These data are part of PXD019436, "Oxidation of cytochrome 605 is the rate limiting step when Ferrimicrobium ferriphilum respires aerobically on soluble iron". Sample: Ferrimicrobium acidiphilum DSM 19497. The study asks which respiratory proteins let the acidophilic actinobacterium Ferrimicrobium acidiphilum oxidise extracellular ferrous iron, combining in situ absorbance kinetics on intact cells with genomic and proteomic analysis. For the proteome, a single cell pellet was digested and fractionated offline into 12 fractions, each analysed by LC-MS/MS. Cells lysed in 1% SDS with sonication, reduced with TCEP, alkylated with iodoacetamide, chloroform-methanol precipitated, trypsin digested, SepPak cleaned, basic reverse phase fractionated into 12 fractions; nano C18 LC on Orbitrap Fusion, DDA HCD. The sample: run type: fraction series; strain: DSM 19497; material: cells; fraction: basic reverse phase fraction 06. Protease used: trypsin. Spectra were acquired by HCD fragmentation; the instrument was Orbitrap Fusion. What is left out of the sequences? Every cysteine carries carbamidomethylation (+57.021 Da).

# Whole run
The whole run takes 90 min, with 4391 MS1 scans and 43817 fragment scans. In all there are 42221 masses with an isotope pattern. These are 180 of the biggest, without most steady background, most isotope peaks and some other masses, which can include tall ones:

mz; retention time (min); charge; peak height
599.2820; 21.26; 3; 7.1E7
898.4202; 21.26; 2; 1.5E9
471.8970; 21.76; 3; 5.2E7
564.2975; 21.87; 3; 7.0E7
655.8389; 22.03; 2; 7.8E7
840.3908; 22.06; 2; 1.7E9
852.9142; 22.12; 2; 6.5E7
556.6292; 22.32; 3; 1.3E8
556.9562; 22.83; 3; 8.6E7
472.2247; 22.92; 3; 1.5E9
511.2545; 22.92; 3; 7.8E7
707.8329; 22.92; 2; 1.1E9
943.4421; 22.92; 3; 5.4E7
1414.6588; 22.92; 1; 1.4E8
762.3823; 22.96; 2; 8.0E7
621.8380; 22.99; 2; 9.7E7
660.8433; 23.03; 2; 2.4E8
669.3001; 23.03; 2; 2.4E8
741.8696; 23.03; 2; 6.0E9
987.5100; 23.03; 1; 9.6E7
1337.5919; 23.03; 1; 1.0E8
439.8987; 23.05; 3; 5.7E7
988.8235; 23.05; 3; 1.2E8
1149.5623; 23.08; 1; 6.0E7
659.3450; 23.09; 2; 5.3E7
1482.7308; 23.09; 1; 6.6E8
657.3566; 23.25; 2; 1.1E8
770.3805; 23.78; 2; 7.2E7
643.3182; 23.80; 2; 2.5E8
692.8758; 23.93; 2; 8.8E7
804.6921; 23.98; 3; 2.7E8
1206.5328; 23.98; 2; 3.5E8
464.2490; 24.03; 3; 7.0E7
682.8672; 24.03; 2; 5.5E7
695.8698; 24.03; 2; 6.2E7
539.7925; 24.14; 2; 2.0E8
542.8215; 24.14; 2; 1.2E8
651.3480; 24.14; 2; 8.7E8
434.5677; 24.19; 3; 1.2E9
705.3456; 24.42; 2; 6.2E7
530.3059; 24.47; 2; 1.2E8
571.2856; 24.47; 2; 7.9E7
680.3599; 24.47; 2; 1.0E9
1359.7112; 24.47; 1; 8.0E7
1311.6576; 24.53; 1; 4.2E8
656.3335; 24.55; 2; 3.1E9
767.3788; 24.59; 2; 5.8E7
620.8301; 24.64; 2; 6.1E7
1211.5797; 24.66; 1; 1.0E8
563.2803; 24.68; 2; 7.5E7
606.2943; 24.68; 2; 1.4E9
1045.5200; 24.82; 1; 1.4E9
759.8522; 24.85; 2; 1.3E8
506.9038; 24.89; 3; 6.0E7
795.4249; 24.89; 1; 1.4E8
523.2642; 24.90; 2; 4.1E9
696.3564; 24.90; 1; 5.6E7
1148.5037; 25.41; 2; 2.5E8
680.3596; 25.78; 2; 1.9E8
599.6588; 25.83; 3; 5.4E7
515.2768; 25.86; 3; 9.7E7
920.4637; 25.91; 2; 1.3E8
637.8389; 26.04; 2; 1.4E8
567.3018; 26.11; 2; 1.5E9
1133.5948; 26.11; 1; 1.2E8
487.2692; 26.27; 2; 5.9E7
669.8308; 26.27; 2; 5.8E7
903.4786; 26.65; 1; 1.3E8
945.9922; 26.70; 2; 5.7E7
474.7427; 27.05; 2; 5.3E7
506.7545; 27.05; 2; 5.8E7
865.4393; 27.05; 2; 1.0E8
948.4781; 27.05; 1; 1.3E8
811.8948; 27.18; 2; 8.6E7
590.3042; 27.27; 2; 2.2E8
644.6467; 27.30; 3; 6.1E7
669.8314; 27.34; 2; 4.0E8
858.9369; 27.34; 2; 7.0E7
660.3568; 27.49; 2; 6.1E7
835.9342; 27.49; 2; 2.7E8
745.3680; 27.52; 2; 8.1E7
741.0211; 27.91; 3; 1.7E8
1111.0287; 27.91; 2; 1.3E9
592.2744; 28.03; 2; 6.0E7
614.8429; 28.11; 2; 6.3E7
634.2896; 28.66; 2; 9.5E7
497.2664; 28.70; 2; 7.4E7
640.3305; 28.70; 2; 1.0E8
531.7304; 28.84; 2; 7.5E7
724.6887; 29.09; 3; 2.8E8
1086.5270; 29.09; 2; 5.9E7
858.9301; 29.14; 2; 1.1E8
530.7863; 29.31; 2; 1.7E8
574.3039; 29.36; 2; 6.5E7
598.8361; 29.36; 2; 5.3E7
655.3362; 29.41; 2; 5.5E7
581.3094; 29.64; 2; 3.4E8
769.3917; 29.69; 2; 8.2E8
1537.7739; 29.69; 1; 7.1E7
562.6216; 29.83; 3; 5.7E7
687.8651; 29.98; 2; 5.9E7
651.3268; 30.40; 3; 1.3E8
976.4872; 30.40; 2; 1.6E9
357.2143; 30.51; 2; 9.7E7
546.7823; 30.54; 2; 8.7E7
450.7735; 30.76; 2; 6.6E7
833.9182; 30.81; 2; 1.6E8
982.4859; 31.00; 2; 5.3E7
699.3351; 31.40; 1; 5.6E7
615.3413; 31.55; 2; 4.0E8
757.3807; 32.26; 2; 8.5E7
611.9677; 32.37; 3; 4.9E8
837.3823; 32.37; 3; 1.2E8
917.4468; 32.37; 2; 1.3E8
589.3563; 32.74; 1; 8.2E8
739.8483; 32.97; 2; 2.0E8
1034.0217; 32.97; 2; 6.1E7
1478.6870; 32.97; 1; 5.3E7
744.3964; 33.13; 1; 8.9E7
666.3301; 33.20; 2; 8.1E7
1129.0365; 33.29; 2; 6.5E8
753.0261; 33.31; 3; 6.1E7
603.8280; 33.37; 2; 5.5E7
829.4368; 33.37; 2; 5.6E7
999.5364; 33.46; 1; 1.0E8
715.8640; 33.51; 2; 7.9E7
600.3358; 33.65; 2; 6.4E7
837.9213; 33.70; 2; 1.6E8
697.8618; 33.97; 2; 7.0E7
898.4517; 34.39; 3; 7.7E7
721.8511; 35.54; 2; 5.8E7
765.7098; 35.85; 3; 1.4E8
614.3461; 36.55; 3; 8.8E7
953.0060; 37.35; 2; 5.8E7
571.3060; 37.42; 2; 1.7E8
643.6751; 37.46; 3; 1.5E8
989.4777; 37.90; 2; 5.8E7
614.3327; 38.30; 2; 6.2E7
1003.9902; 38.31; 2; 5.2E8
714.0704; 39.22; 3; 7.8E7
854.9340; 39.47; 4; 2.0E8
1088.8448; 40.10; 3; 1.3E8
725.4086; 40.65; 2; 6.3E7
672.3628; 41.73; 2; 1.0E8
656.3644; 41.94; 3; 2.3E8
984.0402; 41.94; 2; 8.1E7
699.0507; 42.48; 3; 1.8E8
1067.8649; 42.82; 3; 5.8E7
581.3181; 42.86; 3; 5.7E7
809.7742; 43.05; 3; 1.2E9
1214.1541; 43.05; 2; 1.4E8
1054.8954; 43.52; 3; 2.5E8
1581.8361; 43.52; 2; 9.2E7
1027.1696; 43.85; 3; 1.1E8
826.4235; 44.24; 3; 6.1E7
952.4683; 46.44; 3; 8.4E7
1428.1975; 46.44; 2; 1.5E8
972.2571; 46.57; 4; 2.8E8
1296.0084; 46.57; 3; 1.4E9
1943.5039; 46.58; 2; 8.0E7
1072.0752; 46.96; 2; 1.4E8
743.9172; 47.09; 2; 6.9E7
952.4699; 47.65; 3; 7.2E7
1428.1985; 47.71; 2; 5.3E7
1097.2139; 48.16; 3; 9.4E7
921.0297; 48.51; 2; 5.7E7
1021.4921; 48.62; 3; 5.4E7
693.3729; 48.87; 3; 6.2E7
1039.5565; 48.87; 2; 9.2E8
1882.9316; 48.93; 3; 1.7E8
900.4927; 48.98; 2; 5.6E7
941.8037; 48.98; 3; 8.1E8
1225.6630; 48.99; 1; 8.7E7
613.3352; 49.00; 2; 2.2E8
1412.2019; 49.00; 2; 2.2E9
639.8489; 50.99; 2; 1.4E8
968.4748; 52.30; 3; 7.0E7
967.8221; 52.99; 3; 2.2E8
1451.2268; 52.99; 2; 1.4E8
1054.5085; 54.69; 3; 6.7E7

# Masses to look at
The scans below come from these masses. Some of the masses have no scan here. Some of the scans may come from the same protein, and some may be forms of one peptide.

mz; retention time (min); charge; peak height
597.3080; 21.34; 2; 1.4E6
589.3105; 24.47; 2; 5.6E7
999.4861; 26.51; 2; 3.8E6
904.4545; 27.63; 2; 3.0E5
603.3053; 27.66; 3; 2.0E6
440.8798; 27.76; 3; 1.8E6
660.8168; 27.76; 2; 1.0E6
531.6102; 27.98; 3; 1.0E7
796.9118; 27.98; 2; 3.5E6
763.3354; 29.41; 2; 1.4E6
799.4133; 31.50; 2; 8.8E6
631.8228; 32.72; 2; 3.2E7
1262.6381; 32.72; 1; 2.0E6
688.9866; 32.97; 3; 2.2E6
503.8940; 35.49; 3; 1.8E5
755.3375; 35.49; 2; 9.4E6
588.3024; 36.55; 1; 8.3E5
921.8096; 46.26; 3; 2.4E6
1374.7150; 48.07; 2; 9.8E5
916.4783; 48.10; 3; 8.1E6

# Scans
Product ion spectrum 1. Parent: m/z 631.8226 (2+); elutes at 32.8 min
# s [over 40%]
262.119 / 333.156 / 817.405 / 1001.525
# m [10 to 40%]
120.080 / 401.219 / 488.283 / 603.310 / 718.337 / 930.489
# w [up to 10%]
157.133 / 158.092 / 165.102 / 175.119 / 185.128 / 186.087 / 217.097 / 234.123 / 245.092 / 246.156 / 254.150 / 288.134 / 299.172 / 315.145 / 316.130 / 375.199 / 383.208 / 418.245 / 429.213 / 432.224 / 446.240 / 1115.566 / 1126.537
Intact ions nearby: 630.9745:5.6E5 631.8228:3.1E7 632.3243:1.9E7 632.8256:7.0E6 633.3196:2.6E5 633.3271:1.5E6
Suggested sequence: FNAIVDDIEAR
Confidence: almost certain, 99%
Close rivals: n/a
Source protein: Protein translocase subunit SecA (secA, A0A0D8FVV7)
Identified fragments: 175.119 = y1+ +R, 246.156 = y2+ +A, 375.199 = y3+ +E, 488.283 = y4+ +I, 603.310 = y5+ +D, 718.337 = y6+ +D, 817.405 = y7+ +V, 930.489 = y8+ +I, 1001.525 = y9+ +A, 1115.566 = y10+ +N, 262.119 = b2+ +FN, 333.156 = b3+ +A, 446.240 = b4+ +I, 158.092 = y1-NH3+, 245.092 = b2-NH3+, 315.145 = b3-H2O+, 316.130 = b3-NH3+, 429.213 = b4-NH3+, 234.123 = a2+, 418.245 = a4+, 157.133 = internal AI-CO, 185.128 = internal AI, 186.087 = internal NA, 299.172 = internal NAI, 120.080 = F immonium

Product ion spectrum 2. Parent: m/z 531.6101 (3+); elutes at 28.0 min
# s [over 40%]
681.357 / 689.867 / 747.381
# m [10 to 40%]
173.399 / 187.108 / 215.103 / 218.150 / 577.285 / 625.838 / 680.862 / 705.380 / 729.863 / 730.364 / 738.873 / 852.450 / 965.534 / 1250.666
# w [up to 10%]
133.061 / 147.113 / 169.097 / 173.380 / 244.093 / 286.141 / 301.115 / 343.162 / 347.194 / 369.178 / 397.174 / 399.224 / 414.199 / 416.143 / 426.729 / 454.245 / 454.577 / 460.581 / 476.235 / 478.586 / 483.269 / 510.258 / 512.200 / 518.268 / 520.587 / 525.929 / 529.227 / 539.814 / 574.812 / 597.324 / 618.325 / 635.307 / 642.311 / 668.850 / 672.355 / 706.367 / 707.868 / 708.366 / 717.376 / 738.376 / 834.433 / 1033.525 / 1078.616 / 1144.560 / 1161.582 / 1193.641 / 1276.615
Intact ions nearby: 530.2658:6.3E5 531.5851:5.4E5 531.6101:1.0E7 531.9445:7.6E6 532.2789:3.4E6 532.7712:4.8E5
Suggested sequence: VDQGDLIFKTEEAK
Confidence: almost certain, 99%
Close rivals: n/a
Source protein: Protein translocase subunit SecA (secA, A0A0D8FVV7)
Identified fragments: 147.113 = y1+ +K, 218.150 = y2+ +A, 347.194 = y3+ +E, 476.235 = y4+ +E, 577.285 = y5+ +T, 705.380 = y6+ +K, 852.450 = y7+ +F, 426.729 = y7++, 965.534 = y8+ +I, 483.269 = y8++, 1078.616 = y9+ +L, 539.814 = y9++, 1193.641 = y10+ +D, 597.324 = y10++, 1250.666 = y11+ +G, 625.838 = y11++, 689.867 = y12++ +Q, 747.381 = y13++ +D, 215.103 = b2+ +VD, 343.162 = b3+ +Q, 834.433 = y7-H2O+, 680.862 = y12-H2O++, 681.357 = y12-NH3++, 738.376 = y13-H2O++, 738.873 = y13-NH3++, 187.108 = a2+, 244.093 = internal DQ, 286.141 = internal GDL, 301.115 = internal DQG, 399.224 = internal GDLI, 414.199 = internal QGDL, 416.143 = internal DQGD

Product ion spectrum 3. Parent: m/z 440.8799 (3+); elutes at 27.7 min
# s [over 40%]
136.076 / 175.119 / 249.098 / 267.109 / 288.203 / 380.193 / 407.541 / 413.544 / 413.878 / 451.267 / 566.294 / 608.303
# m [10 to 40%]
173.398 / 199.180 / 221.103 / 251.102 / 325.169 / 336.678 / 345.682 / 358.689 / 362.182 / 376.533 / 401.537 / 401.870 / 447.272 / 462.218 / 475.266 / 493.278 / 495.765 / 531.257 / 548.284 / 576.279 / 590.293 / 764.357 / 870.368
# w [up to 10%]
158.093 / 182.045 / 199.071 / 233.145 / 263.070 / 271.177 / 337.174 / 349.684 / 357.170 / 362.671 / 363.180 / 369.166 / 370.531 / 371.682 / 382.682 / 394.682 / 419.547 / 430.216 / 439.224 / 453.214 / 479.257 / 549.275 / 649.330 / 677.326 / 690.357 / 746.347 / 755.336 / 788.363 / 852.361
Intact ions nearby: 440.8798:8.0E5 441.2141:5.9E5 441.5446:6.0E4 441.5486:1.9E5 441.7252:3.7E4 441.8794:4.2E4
Suggested sequence: EHLIDM(ox)DYLR
Confidence: almost certain, 99%
Close rivals: n/a
Source protein: Protein translocase subunit SecA (secA, A0A0D8FVV7)
Identified fragments: 175.119 = y1+ +R, 288.203 = y2+ +L, 451.267 = y3+ +Y, 566.294 = y4+ +D, 357.170 = y5++ +M(ox), 267.109 = b2+ +EH, 380.193 = b3+ +L, 493.278 = b4+ +I, 608.303 = b5+ +D, 755.336 = b6+ +M(ox), 870.368 = b7+ +D, 158.093 = y1-NH3+, 271.177 = y2-NH3+, 548.284 = y4-H2O+, 649.330 = y5-CH4SO+, 325.169 = y5-CH4SO++, 764.357 = y6-CH4SO+, 462.218 = y7-H2O++, 249.098 = b2-H2O+, 362.182 = b3-H2O+, 475.266 = b4-H2O+, 590.293 = b5-H2O+, 369.166 = b6-H2O++, 852.361 = b7-H2O+, 419.547 = precursor-CH4SO+++, 263.070 = internal DM(ox), 136.076 = Y immonium

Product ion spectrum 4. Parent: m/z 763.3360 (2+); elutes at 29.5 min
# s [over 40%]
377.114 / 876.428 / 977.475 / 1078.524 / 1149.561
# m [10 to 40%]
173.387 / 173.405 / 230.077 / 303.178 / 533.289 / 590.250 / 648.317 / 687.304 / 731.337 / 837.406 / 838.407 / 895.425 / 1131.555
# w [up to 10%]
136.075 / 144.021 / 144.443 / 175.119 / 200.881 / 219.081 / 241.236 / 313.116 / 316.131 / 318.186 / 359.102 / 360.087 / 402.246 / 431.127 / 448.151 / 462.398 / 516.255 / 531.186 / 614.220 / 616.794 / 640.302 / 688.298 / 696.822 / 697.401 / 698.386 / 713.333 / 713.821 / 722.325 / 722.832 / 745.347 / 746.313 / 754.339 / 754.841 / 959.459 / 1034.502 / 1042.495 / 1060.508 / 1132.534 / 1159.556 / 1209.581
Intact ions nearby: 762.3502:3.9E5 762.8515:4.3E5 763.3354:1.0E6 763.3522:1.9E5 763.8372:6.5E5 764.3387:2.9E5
Suggested sequence: DNM(ox)ATTLDDMVQR
Confidence: almost certain, 99%
Close rivals: n/a
Source protein: Protein translocase subunit SecA (secA, A0A0D8FVV7)
Identified fragments: 175.119 = y1+ +R, 303.178 = y2+ +Q, 402.246 = y3+ +V, 533.289 = y4+ +M, 648.317 = y5+ +D, 876.428 = y7+ +LD, 977.475 = y8+ +T, 1078.524 = y9+ +T, 1149.561 = y10+ +A, 230.077 = b2+ +DN, 377.114 = b3+ +M(ox), 448.151 = b4+ +A, 959.459 = y8-H2O+, 1060.508 = y9-H2O+, 1131.555 = y10-H2O+, 1132.534 = y10-NH3+, 696.822 = y12-H2O++, 313.116 = b3-CH4SO+, 359.102 = b3-H2O+, 360.087 = b3-NH3+, 431.127 = b4-NH3+, 531.186 = b5-H2O+, 731.337 = precursor-CH4SO++, 754.339 = precursor-H2O++, 219.081 = internal M(ox)A, 754.841 = precursor-H2O++ isotope

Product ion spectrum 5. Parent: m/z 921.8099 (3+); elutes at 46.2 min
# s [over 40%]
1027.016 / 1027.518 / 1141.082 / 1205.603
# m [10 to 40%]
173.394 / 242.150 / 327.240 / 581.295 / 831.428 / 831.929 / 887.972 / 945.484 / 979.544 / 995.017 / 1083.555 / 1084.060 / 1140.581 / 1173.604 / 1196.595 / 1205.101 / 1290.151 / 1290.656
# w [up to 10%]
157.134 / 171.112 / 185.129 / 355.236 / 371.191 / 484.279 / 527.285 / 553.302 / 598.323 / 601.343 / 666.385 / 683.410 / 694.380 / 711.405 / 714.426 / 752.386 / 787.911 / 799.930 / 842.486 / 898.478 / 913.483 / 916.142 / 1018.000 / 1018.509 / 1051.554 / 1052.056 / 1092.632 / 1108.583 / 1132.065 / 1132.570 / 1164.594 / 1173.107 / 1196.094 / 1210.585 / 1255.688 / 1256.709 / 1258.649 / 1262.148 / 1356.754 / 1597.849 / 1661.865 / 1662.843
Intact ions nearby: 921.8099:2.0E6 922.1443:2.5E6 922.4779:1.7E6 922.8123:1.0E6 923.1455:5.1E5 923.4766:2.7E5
Suggested sequence: ALGIENLYDISAM(ox)TYLHQLNQALR
Confidence: almost certain, 99%
Close rivals: n/a
Source protein: Protein translocase subunit SecA (secA, A0A0D8FVV7)
Identified fragments: 601.343 = y5+, 714.426 = y6+ +L, 842.486 = y7+ +Q, 979.544 = y8+ +H, 1092.632 = y9+ +L, 1255.688 = y10+ +Y, 1356.754 = y11+ +T, 752.386 = y12++ +M(ox), 787.911 = y13++ +A, 1661.865 = y14+ +S, 831.428 = y14++, 887.972 = y15++ +I, 945.484 = y16++ +D, 1027.016 = y17++ +Y, 1083.555 = y18++ +L, 1140.581 = y19++ +N, 1205.101 = y20++ +E, 1290.151 = y22++ +GI, 185.129 = b2+ +AL, 242.150 = b3+ +G, 355.236 = b4+ +I, 484.279 = b5+ +E, 598.323 = b6+ +N, 711.405 = b7+ +L, 1597.849 = y14-CH4SO+, 913.483 = y16-CH4SO++, 995.017 = y17-CH4SO++, 1018.000 = y17-H2O++, 1018.509 = y17-NH3++, 1051.554 = y18-CH4SO++, 1108.583 = y19-CH4SO++, 1132.065 = y19-NH3++, 1173.107 = y20-CH4SO++, 1196.094 = y20-H2O++, 1196.595 = y20-NH3++, 581.295 = b6-NH3+, 694.380 = b7-NH3+, 157.134 = a2+, 327.240 = a4+, 683.410 = a7+, 916.142 = precursor-NH3+++, 171.112 = internal LG, 831.929 = y14++ isotope, 1027.518 = y17++ isotope, 1052.056 = y18-CH4SO++ isotope, 1084.060 = y18++ isotope, 1132.570 = y19-NH3++ isotope, 1141.082 = y19++ isotope, 1173.604 = y20-CH4SO++ isotope, 1205.603 = y20++ isotope, 1290.656 = y22++ isotope

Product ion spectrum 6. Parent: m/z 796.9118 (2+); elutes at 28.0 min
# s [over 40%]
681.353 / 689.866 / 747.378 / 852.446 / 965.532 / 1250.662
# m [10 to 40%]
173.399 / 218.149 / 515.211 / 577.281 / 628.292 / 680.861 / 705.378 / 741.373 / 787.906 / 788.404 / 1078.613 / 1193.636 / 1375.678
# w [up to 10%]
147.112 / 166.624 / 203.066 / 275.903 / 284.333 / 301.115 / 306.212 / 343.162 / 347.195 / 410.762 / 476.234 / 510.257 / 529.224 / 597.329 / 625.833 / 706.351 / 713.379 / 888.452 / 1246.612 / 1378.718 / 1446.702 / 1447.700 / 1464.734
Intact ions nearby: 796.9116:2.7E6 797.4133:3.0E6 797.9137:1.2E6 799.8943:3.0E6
Same neutral mass as scan 2, in a different charge state and at about the same time. The peaks in common include scan 2's y8+, y9+, y10+, y10++, y11+, y11++, y12++ and y13++.
Suggested sequence: VDQGDLIFKTEEAK
Confidence: almost certain, 99%
Close rivals: n/a
Source protein: Protein translocase subunit SecA (secA, A0A0D8FVV7)
Identified fragments: 147.112 = y1+ +K, 218.149 = y2+ +A, 347.195 = y3+ +E, 476.234 = y4+ +E, 577.281 = y5+ +T, 705.378 = y6+ +K, 852.446 = y7+ +F, 965.532 = y8+ +I, 1078.613 = y9+ +L, 1193.636 = y10+ +D, 597.329 = y10++, 1250.662 = y11+ +G, 625.833 = y11++, 1378.718 = y12+ +Q, 689.866 = y12++, 747.378 = y13++ +D, 343.162 = b3+ +VDQ, 515.211 = b5+ +GD, 628.292 = b6+ +L, 741.373 = b7+ +I, 888.452 = b8+ +F, 1246.612 = b11+ +KTE, 1375.678 = b12+ +E, 1446.702 = b13+ +A, 680.861 = y12-H2O++, 681.353 = y12-NH3++, 713.379 = a7+, 787.906 = precursor-H2O++, 788.404 = precursor-NH3++, 301.115 = internal DQG, 1447.700 = b13+ isotope

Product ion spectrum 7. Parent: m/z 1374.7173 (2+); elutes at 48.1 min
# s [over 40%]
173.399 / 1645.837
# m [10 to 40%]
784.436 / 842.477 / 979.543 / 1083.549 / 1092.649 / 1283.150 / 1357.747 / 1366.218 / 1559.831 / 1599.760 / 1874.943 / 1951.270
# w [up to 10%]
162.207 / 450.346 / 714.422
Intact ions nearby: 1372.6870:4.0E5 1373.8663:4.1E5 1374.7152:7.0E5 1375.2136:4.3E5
Suggested sequence: ALGIENLYDISAMTYLHQLNQALR with an M+1 precursor
Confidence: about even, 60%
Close rivals: n/a
Source protein: Protein translocase subunit SecA (secA, A0A0D8FVV7), if the peptide is right
Identified fragments: 714.422 = y6+, 842.477 = y7+ +Q, 979.543 = y8+ +H, 1645.837 = y14+

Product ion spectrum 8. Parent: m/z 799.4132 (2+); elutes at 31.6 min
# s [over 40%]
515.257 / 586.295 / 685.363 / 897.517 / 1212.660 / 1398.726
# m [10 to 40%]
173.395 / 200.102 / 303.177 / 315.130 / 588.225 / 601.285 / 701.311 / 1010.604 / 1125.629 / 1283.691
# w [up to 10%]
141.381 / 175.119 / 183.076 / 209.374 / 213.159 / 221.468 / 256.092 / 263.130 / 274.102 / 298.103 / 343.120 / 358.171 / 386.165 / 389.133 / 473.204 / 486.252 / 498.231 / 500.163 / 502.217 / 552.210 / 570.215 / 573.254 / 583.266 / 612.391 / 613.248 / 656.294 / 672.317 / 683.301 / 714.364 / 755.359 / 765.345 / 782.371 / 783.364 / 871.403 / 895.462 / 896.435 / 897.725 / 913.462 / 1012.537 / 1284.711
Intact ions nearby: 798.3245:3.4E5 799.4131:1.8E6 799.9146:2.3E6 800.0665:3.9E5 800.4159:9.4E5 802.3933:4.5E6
Suggested sequence: AQDASDLVIVAPDAGR
Confidence: almost certain, 99%
Close rivals: n/a
Source protein: Ribose-phosphate pyrophosphokinase (prs, A0A0D8FVT9)
Identified fragments: 175.119 = y1+ +R, 303.177 = y3+ +AG, 515.257 = y5+ +PD, 586.295 = y6+ +A, 685.363 = y7+ +V, 897.517 = y9+ +VI, 1010.604 = y10+ +L, 1125.629 = y11+ +D, 1212.660 = y12+ +S, 1283.691 = y13+ +A, 1398.726 = y14+ +D, 200.102 = b2+ +AQ, 315.130 = b3+ +D, 386.165 = b4+ +A, 473.204 = b5+ +S, 588.225 = b6+ +D, 701.311 = b7+ +L, 913.462 = b9+ +VI, 1012.537 = b10+ +V, 498.231 = y5-NH3+, 183.076 = b2-NH3+, 298.103 = b3-NH3+, 570.215 = b6-H2O+, 683.301 = b7-H2O+, 782.371 = b8-H2O+, 895.462 = b9-H2O+, 896.435 = b9-NH3+, 358.171 = a4+, 213.159 = internal LV, 256.092 = internal DAS-H2O, 274.102 = internal DAS, 389.133 = internal DASD

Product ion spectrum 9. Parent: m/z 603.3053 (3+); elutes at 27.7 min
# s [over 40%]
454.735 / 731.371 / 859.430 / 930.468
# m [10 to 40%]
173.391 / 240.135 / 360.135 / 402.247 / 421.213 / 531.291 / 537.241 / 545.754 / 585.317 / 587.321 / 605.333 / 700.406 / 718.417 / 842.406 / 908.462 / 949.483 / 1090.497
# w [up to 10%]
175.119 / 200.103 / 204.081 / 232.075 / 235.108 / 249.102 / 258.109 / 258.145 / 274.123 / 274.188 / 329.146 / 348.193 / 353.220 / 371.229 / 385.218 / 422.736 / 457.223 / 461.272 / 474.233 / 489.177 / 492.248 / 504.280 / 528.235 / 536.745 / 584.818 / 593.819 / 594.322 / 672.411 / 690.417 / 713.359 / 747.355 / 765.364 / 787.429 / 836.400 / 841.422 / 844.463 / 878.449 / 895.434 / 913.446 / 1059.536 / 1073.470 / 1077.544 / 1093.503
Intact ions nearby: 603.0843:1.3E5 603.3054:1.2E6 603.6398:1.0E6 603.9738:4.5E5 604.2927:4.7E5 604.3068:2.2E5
Suggested sequence: EKYALICAQEAEQVR
Confidence: almost certain, 99%
Close rivals: n/a
Source protein: Protein translocase subunit SecA (secA, A0A0D8FVV7)
Identified fragments: 175.119 = y1+ +R, 274.188 = y2+ +V, 402.247 = y3+ +Q, 531.291 = y4+ +E, 731.371 = y6+ +EA, 859.430 = y7+ +Q, 930.468 = y8+ +A, 1090.497 = y9+ +C, 545.754 = y9++, 258.145 = b2+ +EK, 421.213 = b3+ +Y, 492.248 = b4+ +A, 605.333 = b5+ +L, 718.417 = b6+ +I, 878.449 = b7+ +C, 949.483 = b8+ +A, 1077.544 = b9+ +Q, 385.218 = y3-NH3+, 713.359 = y6-H2O+, 841.422 = y7-H2O+, 842.406 = y7-NH3+, 913.446 = y8-NH3+, 457.223 = y8-NH3++, 1073.470 = y9-NH3+, 536.745 = y9-H2O++, 537.241 = y9-NH3++, 240.135 = b2-H2O+, 474.233 = b4-H2O+, 587.321 = b5-H2O+, 700.406 = b6-H2O+, 1059.536 = b9-H2O+, 690.417 = a6+, 200.103 = internal AQ, 204.081 = internal CA-CO, 232.075 = internal CA, 235.108 = internal YA, 258.109 = internal QE, 274.123 = internal IC, 329.146 = internal AQE, 348.193 = internal YAL, 360.135 = internal CAQ, 489.177 = internal CAQE

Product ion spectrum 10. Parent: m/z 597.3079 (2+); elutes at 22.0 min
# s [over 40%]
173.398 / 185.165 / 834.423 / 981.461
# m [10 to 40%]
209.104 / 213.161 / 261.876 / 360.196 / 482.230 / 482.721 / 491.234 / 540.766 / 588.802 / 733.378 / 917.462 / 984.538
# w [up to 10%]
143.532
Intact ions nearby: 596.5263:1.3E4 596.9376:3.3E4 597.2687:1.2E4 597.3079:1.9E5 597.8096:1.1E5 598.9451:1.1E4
Suggested sequence: IVM(ox)TTEDGIAK
Confidence: highly likely, 90%
Close rivals: n/a
Source protein: Protein translocase subunit SecA (secA, A0A0D8FVV7)
Identified fragments: 733.378 = y7+, 834.423 = y8+ +T, 981.461 = y9+ +M(ox), 491.234 = y9++, 540.766 = y10++ +V, 213.161 = b2+ +IV, 360.196 = b3+ +M(ox), 917.462 = y9-CH4SO+, 482.230 = y9-H2O++, 482.721 = y9-NH3++, 185.165 = a2+, 588.802 = precursor-NH3++

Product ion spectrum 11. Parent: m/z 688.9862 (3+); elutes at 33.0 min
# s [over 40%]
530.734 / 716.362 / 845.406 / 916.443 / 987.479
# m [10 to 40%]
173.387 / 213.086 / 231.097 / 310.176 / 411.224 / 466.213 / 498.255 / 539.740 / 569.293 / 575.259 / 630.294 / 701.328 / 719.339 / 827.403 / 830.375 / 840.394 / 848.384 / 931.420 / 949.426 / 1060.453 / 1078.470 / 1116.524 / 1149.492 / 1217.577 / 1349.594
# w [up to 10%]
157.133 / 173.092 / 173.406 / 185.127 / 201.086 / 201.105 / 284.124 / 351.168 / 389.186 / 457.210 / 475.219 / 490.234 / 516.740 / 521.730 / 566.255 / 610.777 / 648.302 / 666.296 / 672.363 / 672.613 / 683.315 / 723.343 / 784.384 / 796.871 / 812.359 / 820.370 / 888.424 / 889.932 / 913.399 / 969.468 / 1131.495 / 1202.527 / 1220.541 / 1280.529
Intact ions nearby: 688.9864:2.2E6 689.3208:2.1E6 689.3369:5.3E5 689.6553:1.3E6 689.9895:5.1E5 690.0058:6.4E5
Suggested sequence: LAGM(ox)TGTAETEAAEFASTYK
Confidence: almost certain, 99%
Close rivals: n/a
Source protein: Protein translocase subunit SecA (secA, A0A0D8FVV7)
Identified fragments: 310.176 = y2+ +YK, 411.224 = y3+ +T, 498.255 = y4+ +S, 569.293 = y5+ +A, 716.362 = y6+ +F, 845.406 = y7+ +E, 916.443 = y8+ +A, 987.479 = y9+ +A, 1116.524 = y10+ +E, 1217.577 = y11+ +T, 185.127 = b2+ +LA, 389.186 = b4+ +GM(ox), 490.234 = b5+ +T, 648.302 = b7+ +GT, 719.339 = b8+ +A, 848.384 = b9+ +E, 949.426 = b10+ +T, 1078.470 = b11+ +E, 1220.541 = b13+ +AA, 1349.594 = b14+ +E, 827.403 = y7-H2O+, 969.468 = y9-H2O+, 630.294 = b7-H2O+, 701.328 = b8-H2O+, 784.384 = b9-CH4SO+, 830.375 = b9-H2O+, 931.420 = b10-H2O+, 1060.453 = b11-H2O+, 1131.495 = b12-H2O+, 1202.527 = b13-H2O+, 157.133 = a2+, 683.315 = precursor-NH3+++, 173.092 = internal TA, 201.086 = internal AE, 213.086 = internal ET-H2O, 231.097 = internal ET

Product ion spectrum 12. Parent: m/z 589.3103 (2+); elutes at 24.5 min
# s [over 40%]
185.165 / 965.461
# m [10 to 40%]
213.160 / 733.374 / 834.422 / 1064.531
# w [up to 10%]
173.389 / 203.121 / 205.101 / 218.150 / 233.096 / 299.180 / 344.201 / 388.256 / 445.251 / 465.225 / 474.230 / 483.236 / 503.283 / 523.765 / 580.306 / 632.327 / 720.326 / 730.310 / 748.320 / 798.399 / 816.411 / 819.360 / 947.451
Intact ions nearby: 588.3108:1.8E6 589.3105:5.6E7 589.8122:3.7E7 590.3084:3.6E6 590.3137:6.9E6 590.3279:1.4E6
Relative to scan 10, the neutral mass is about 16.00 Da lighter. Shared peaks include scan 10's b2+, y7+ and y8+. Shifted by that mass, divided by the ion's charge: that scan's b3+ to 344.201, y9+ to 965.461, y9++ to 483.236.
Suggested sequence: IVMTTEDGIAK
Confidence: almost certain, 99%
Close rivals: n/a
Source protein: Protein translocase subunit SecA (secA, A0A0D8FVV7)
Identified fragments: 218.150 = y2+ +AK, 388.256 = y4+ +GI, 503.283 = y5+ +D, 632.327 = y6+ +E, 733.374 = y7+ +T, 834.422 = y8+ +T, 965.461 = y9+ +M, 483.236 = y9++, 1064.531 = y10+ +V, 213.160 = b2+ +IV, 344.201 = b3+ +M, 445.251 = b4+ +T, 816.411 = y8-H2O+, 947.451 = y9-H2O+, 474.230 = y9-H2O++, 523.765 = y10-H2O++, 185.165 = a2+, 580.306 = precursor-H2O++, 205.101 = internal MT-CO, 233.096 = internal MT

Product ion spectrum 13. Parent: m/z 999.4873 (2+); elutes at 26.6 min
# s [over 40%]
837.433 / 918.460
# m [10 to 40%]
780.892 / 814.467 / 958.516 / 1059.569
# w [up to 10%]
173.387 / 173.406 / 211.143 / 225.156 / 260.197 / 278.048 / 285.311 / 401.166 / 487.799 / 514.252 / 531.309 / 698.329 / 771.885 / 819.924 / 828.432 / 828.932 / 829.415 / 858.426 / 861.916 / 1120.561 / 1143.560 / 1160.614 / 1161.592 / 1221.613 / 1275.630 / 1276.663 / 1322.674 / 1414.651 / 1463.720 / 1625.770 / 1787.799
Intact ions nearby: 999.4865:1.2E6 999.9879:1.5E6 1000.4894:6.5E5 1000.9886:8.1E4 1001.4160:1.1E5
Suggested sequence: MLQQEFSNM(ox)EVQLGSLK
Confidence: about even, 55%
Close rivals: n/a
Source protein: Flagellar hook-associated protein 2 (fliD, A0A0D8FW39), if the peptide is right
Identified fragments: 260.197 = y2+ +LK, 1221.613 = y11+, 1625.770 = y14+ +QEF

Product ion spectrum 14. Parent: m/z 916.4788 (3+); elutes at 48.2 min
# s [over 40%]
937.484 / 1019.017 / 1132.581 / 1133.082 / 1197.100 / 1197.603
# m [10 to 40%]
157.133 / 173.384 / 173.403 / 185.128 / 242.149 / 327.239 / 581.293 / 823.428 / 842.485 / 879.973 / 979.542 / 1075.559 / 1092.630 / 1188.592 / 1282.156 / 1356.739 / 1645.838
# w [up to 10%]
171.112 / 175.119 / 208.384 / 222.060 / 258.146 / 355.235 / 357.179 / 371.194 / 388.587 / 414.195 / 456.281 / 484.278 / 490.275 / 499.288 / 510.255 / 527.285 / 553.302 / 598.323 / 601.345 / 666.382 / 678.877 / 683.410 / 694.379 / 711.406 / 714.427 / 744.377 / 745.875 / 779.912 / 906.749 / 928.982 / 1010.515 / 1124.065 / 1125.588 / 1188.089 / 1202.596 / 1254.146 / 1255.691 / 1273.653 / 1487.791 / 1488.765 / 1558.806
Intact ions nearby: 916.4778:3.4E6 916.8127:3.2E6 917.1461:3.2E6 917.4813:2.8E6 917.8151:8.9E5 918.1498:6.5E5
Against scan 5, the neutral mass is about 15.99 Da lighter. Recurring here: scan 5's b7+, y5+, y6+, y7+, y8+, y9+, y10+ and y11+. Shifted by that mass, divided by the ion's charge: that scan's y13++ to 779.912, y14+ to 1645.838, y14++ to 823.428, y15++ to 879.973, y16++ to 937.484.
Suggested sequence: ALGIENLYDISAMTYLHQLNQALR
Confidence: almost certain, 99%
Close rivals: n/a
Source protein: Protein translocase subunit SecA (secA, A0A0D8FVV7)
Identified fragments: 175.119 = y1+ +R, 601.345 = y5+, 714.427 = y6+ +L, 842.485 = y7+ +Q, 979.542 = y8+ +H, 490.275 = y8++, 1092.630 = y9+ +L, 1255.691 = y10+ +Y, 1356.739 = y11+ +T, 678.877 = y11++, 1487.791 = y12+ +M, 1558.806 = y13+ +A, 779.912 = y13++, 1645.838 = y14+ +S, 823.428 = y14++, 879.973 = y15++ +I, 937.484 = y16++ +D, 1019.017 = y17++ +Y, 1075.559 = y18++ +L, 1132.581 = y19++ +N, 1197.100 = y20++ +E, 1282.156 = y22++ +GI, 185.128 = b2+ +AL, 242.149 = b3+ +G, 355.235 = b4+ +I, 484.278 = b5+ +E, 598.323 = b6+ +N, 711.406 = b7+ +L, 1124.065 = y19-NH3++, 1188.089 = y20-H2O++, 1188.592 = y20-NH3++, 581.293 = b6-NH3+, 694.379 = b7-NH3+, 157.133 = a2+, 327.239 = a4+, 456.281 = a5+, 683.410 = a7+, 171.112 = internal LG, 357.179 = internal IEN, 1133.082 = y19++ isotope, 1197.603 = y20++ isotope

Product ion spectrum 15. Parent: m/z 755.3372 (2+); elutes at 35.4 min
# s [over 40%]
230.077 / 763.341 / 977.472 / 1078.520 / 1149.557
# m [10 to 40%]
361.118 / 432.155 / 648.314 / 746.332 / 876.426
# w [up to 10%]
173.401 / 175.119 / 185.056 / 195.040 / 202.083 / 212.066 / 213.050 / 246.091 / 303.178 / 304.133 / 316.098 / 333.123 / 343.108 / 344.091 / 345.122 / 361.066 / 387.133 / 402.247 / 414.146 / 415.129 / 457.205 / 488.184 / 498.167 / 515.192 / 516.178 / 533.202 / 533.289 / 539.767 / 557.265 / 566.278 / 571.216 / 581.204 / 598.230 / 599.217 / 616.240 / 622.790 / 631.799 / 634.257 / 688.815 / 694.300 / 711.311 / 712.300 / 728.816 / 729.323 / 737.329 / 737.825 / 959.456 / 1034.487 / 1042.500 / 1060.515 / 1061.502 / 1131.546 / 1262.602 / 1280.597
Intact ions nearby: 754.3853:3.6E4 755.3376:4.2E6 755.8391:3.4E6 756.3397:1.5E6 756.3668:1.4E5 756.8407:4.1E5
Against scan 4, the neutral mass is about 16.00 Da lighter. Shared peaks include that scan's y2+, y3+, y4+, y5+, y7+, y8+, y9+ and y10+. Shifted by that mass: scan 4's b3+ to 361.118, b4+ to 432.155.
Suggested sequence: DNMATTLDDMVQR
Confidence: almost certain, 99%
Close rivals: n/a
Source protein: Protein translocase subunit SecA (secA, A0A0D8FVV7)
Identified fragments: 175.119 = y1+ +R, 303.178 = y2+ +Q, 402.247 = y3+ +V, 533.289 = y4+ +M, 648.314 = y5+ +D, 763.341 = y6+ +D, 876.426 = y7+ +L, 977.472 = y8+ +T, 1078.520 = y9+ +T, 539.767 = y9++, 1149.557 = y10+ +A, 1280.597 = y11+ +M, 230.077 = b2+ +DN, 361.118 = b3+ +M, 432.155 = b4+ +A, 533.202 = b5+ +T, 634.257 = b6+ +T, 959.456 = y8-H2O+, 1060.515 = y9-H2O+, 1061.502 = y9-NH3+, 1131.546 = y10-H2O+, 566.278 = y10-H2O++, 631.799 = y11-H2O++, 688.815 = y12-H2O++, 212.066 = b2-H2O+, 213.050 = b2-NH3+, 343.108 = b3-H2O+, 344.091 = b3-NH3+, 414.146 = b4-H2O+, 415.129 = b4-NH3+, 515.192 = b5-H2O+, 516.178 = b5-NH3+, 616.240 = b6-H2O+, 729.323 = b7-H2O+, 202.083 = a2+, 333.123 = a3+, 746.332 = precursor-H2O++, 246.091 = internal NM, 304.133 = internal MAT

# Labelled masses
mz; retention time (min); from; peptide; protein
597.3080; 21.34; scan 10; IVM(ox)TTEDGIAK; secA
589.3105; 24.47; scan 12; IVMTTEDGIAK; secA
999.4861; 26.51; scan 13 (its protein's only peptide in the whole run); MLQQEFSNM(ox)EVQLGSLK (uncertain); fliD, if the peptide is right (rests on one peptide)
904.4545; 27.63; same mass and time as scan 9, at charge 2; EKYALICAQEAEQVR; secA
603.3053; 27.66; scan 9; EKYALICAQEAEQVR; secA
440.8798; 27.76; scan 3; EHLIDM(ox)DYLR; secA
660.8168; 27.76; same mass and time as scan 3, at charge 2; EHLIDM(ox)DYLR; secA
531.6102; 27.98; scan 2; VDQGDLIFKTEEAK; secA
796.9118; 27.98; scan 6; VDQGDLIFKTEEAK; secA
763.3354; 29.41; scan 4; DNM(ox)ATTLDDMVQR; secA
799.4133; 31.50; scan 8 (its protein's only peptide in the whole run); AQDASDLVIVAPDAGR; prs (rests on one peptide)
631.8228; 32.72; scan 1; FNAIVDDIEAR; secA
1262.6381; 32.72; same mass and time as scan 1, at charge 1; FNAIVDDIEAR; secA
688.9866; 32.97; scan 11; LAGM(ox)TGTAETEAAEFASTYK; secA
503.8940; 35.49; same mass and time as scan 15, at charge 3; DNMATTLDDMVQR; secA
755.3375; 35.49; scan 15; DNMATTLDDMVQR; secA
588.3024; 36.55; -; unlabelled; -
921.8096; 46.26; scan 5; ALGIENLYDISAM(ox)TYLHQLNQALR; secA
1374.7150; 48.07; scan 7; ALGIENLYDISAMTYLHQLNQALR with an M+1 precursor (uncertain); secA, if the peptide is right
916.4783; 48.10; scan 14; ALGIENLYDISAMTYLHQLNQALR; secA

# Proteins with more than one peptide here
- Scans 1, 2, 3, 4, 5, 6, 9, 10, 11, 12, 14 and 15: 8 peptides of Protein translocase subunit SecA (secA, A0A0D8FVV7). These scans cover residues 188-200, 259-269, 273-296, 368-387, 402-426, 529-543 and 774-783 of its 912 residues. Scan 7 may belong here too.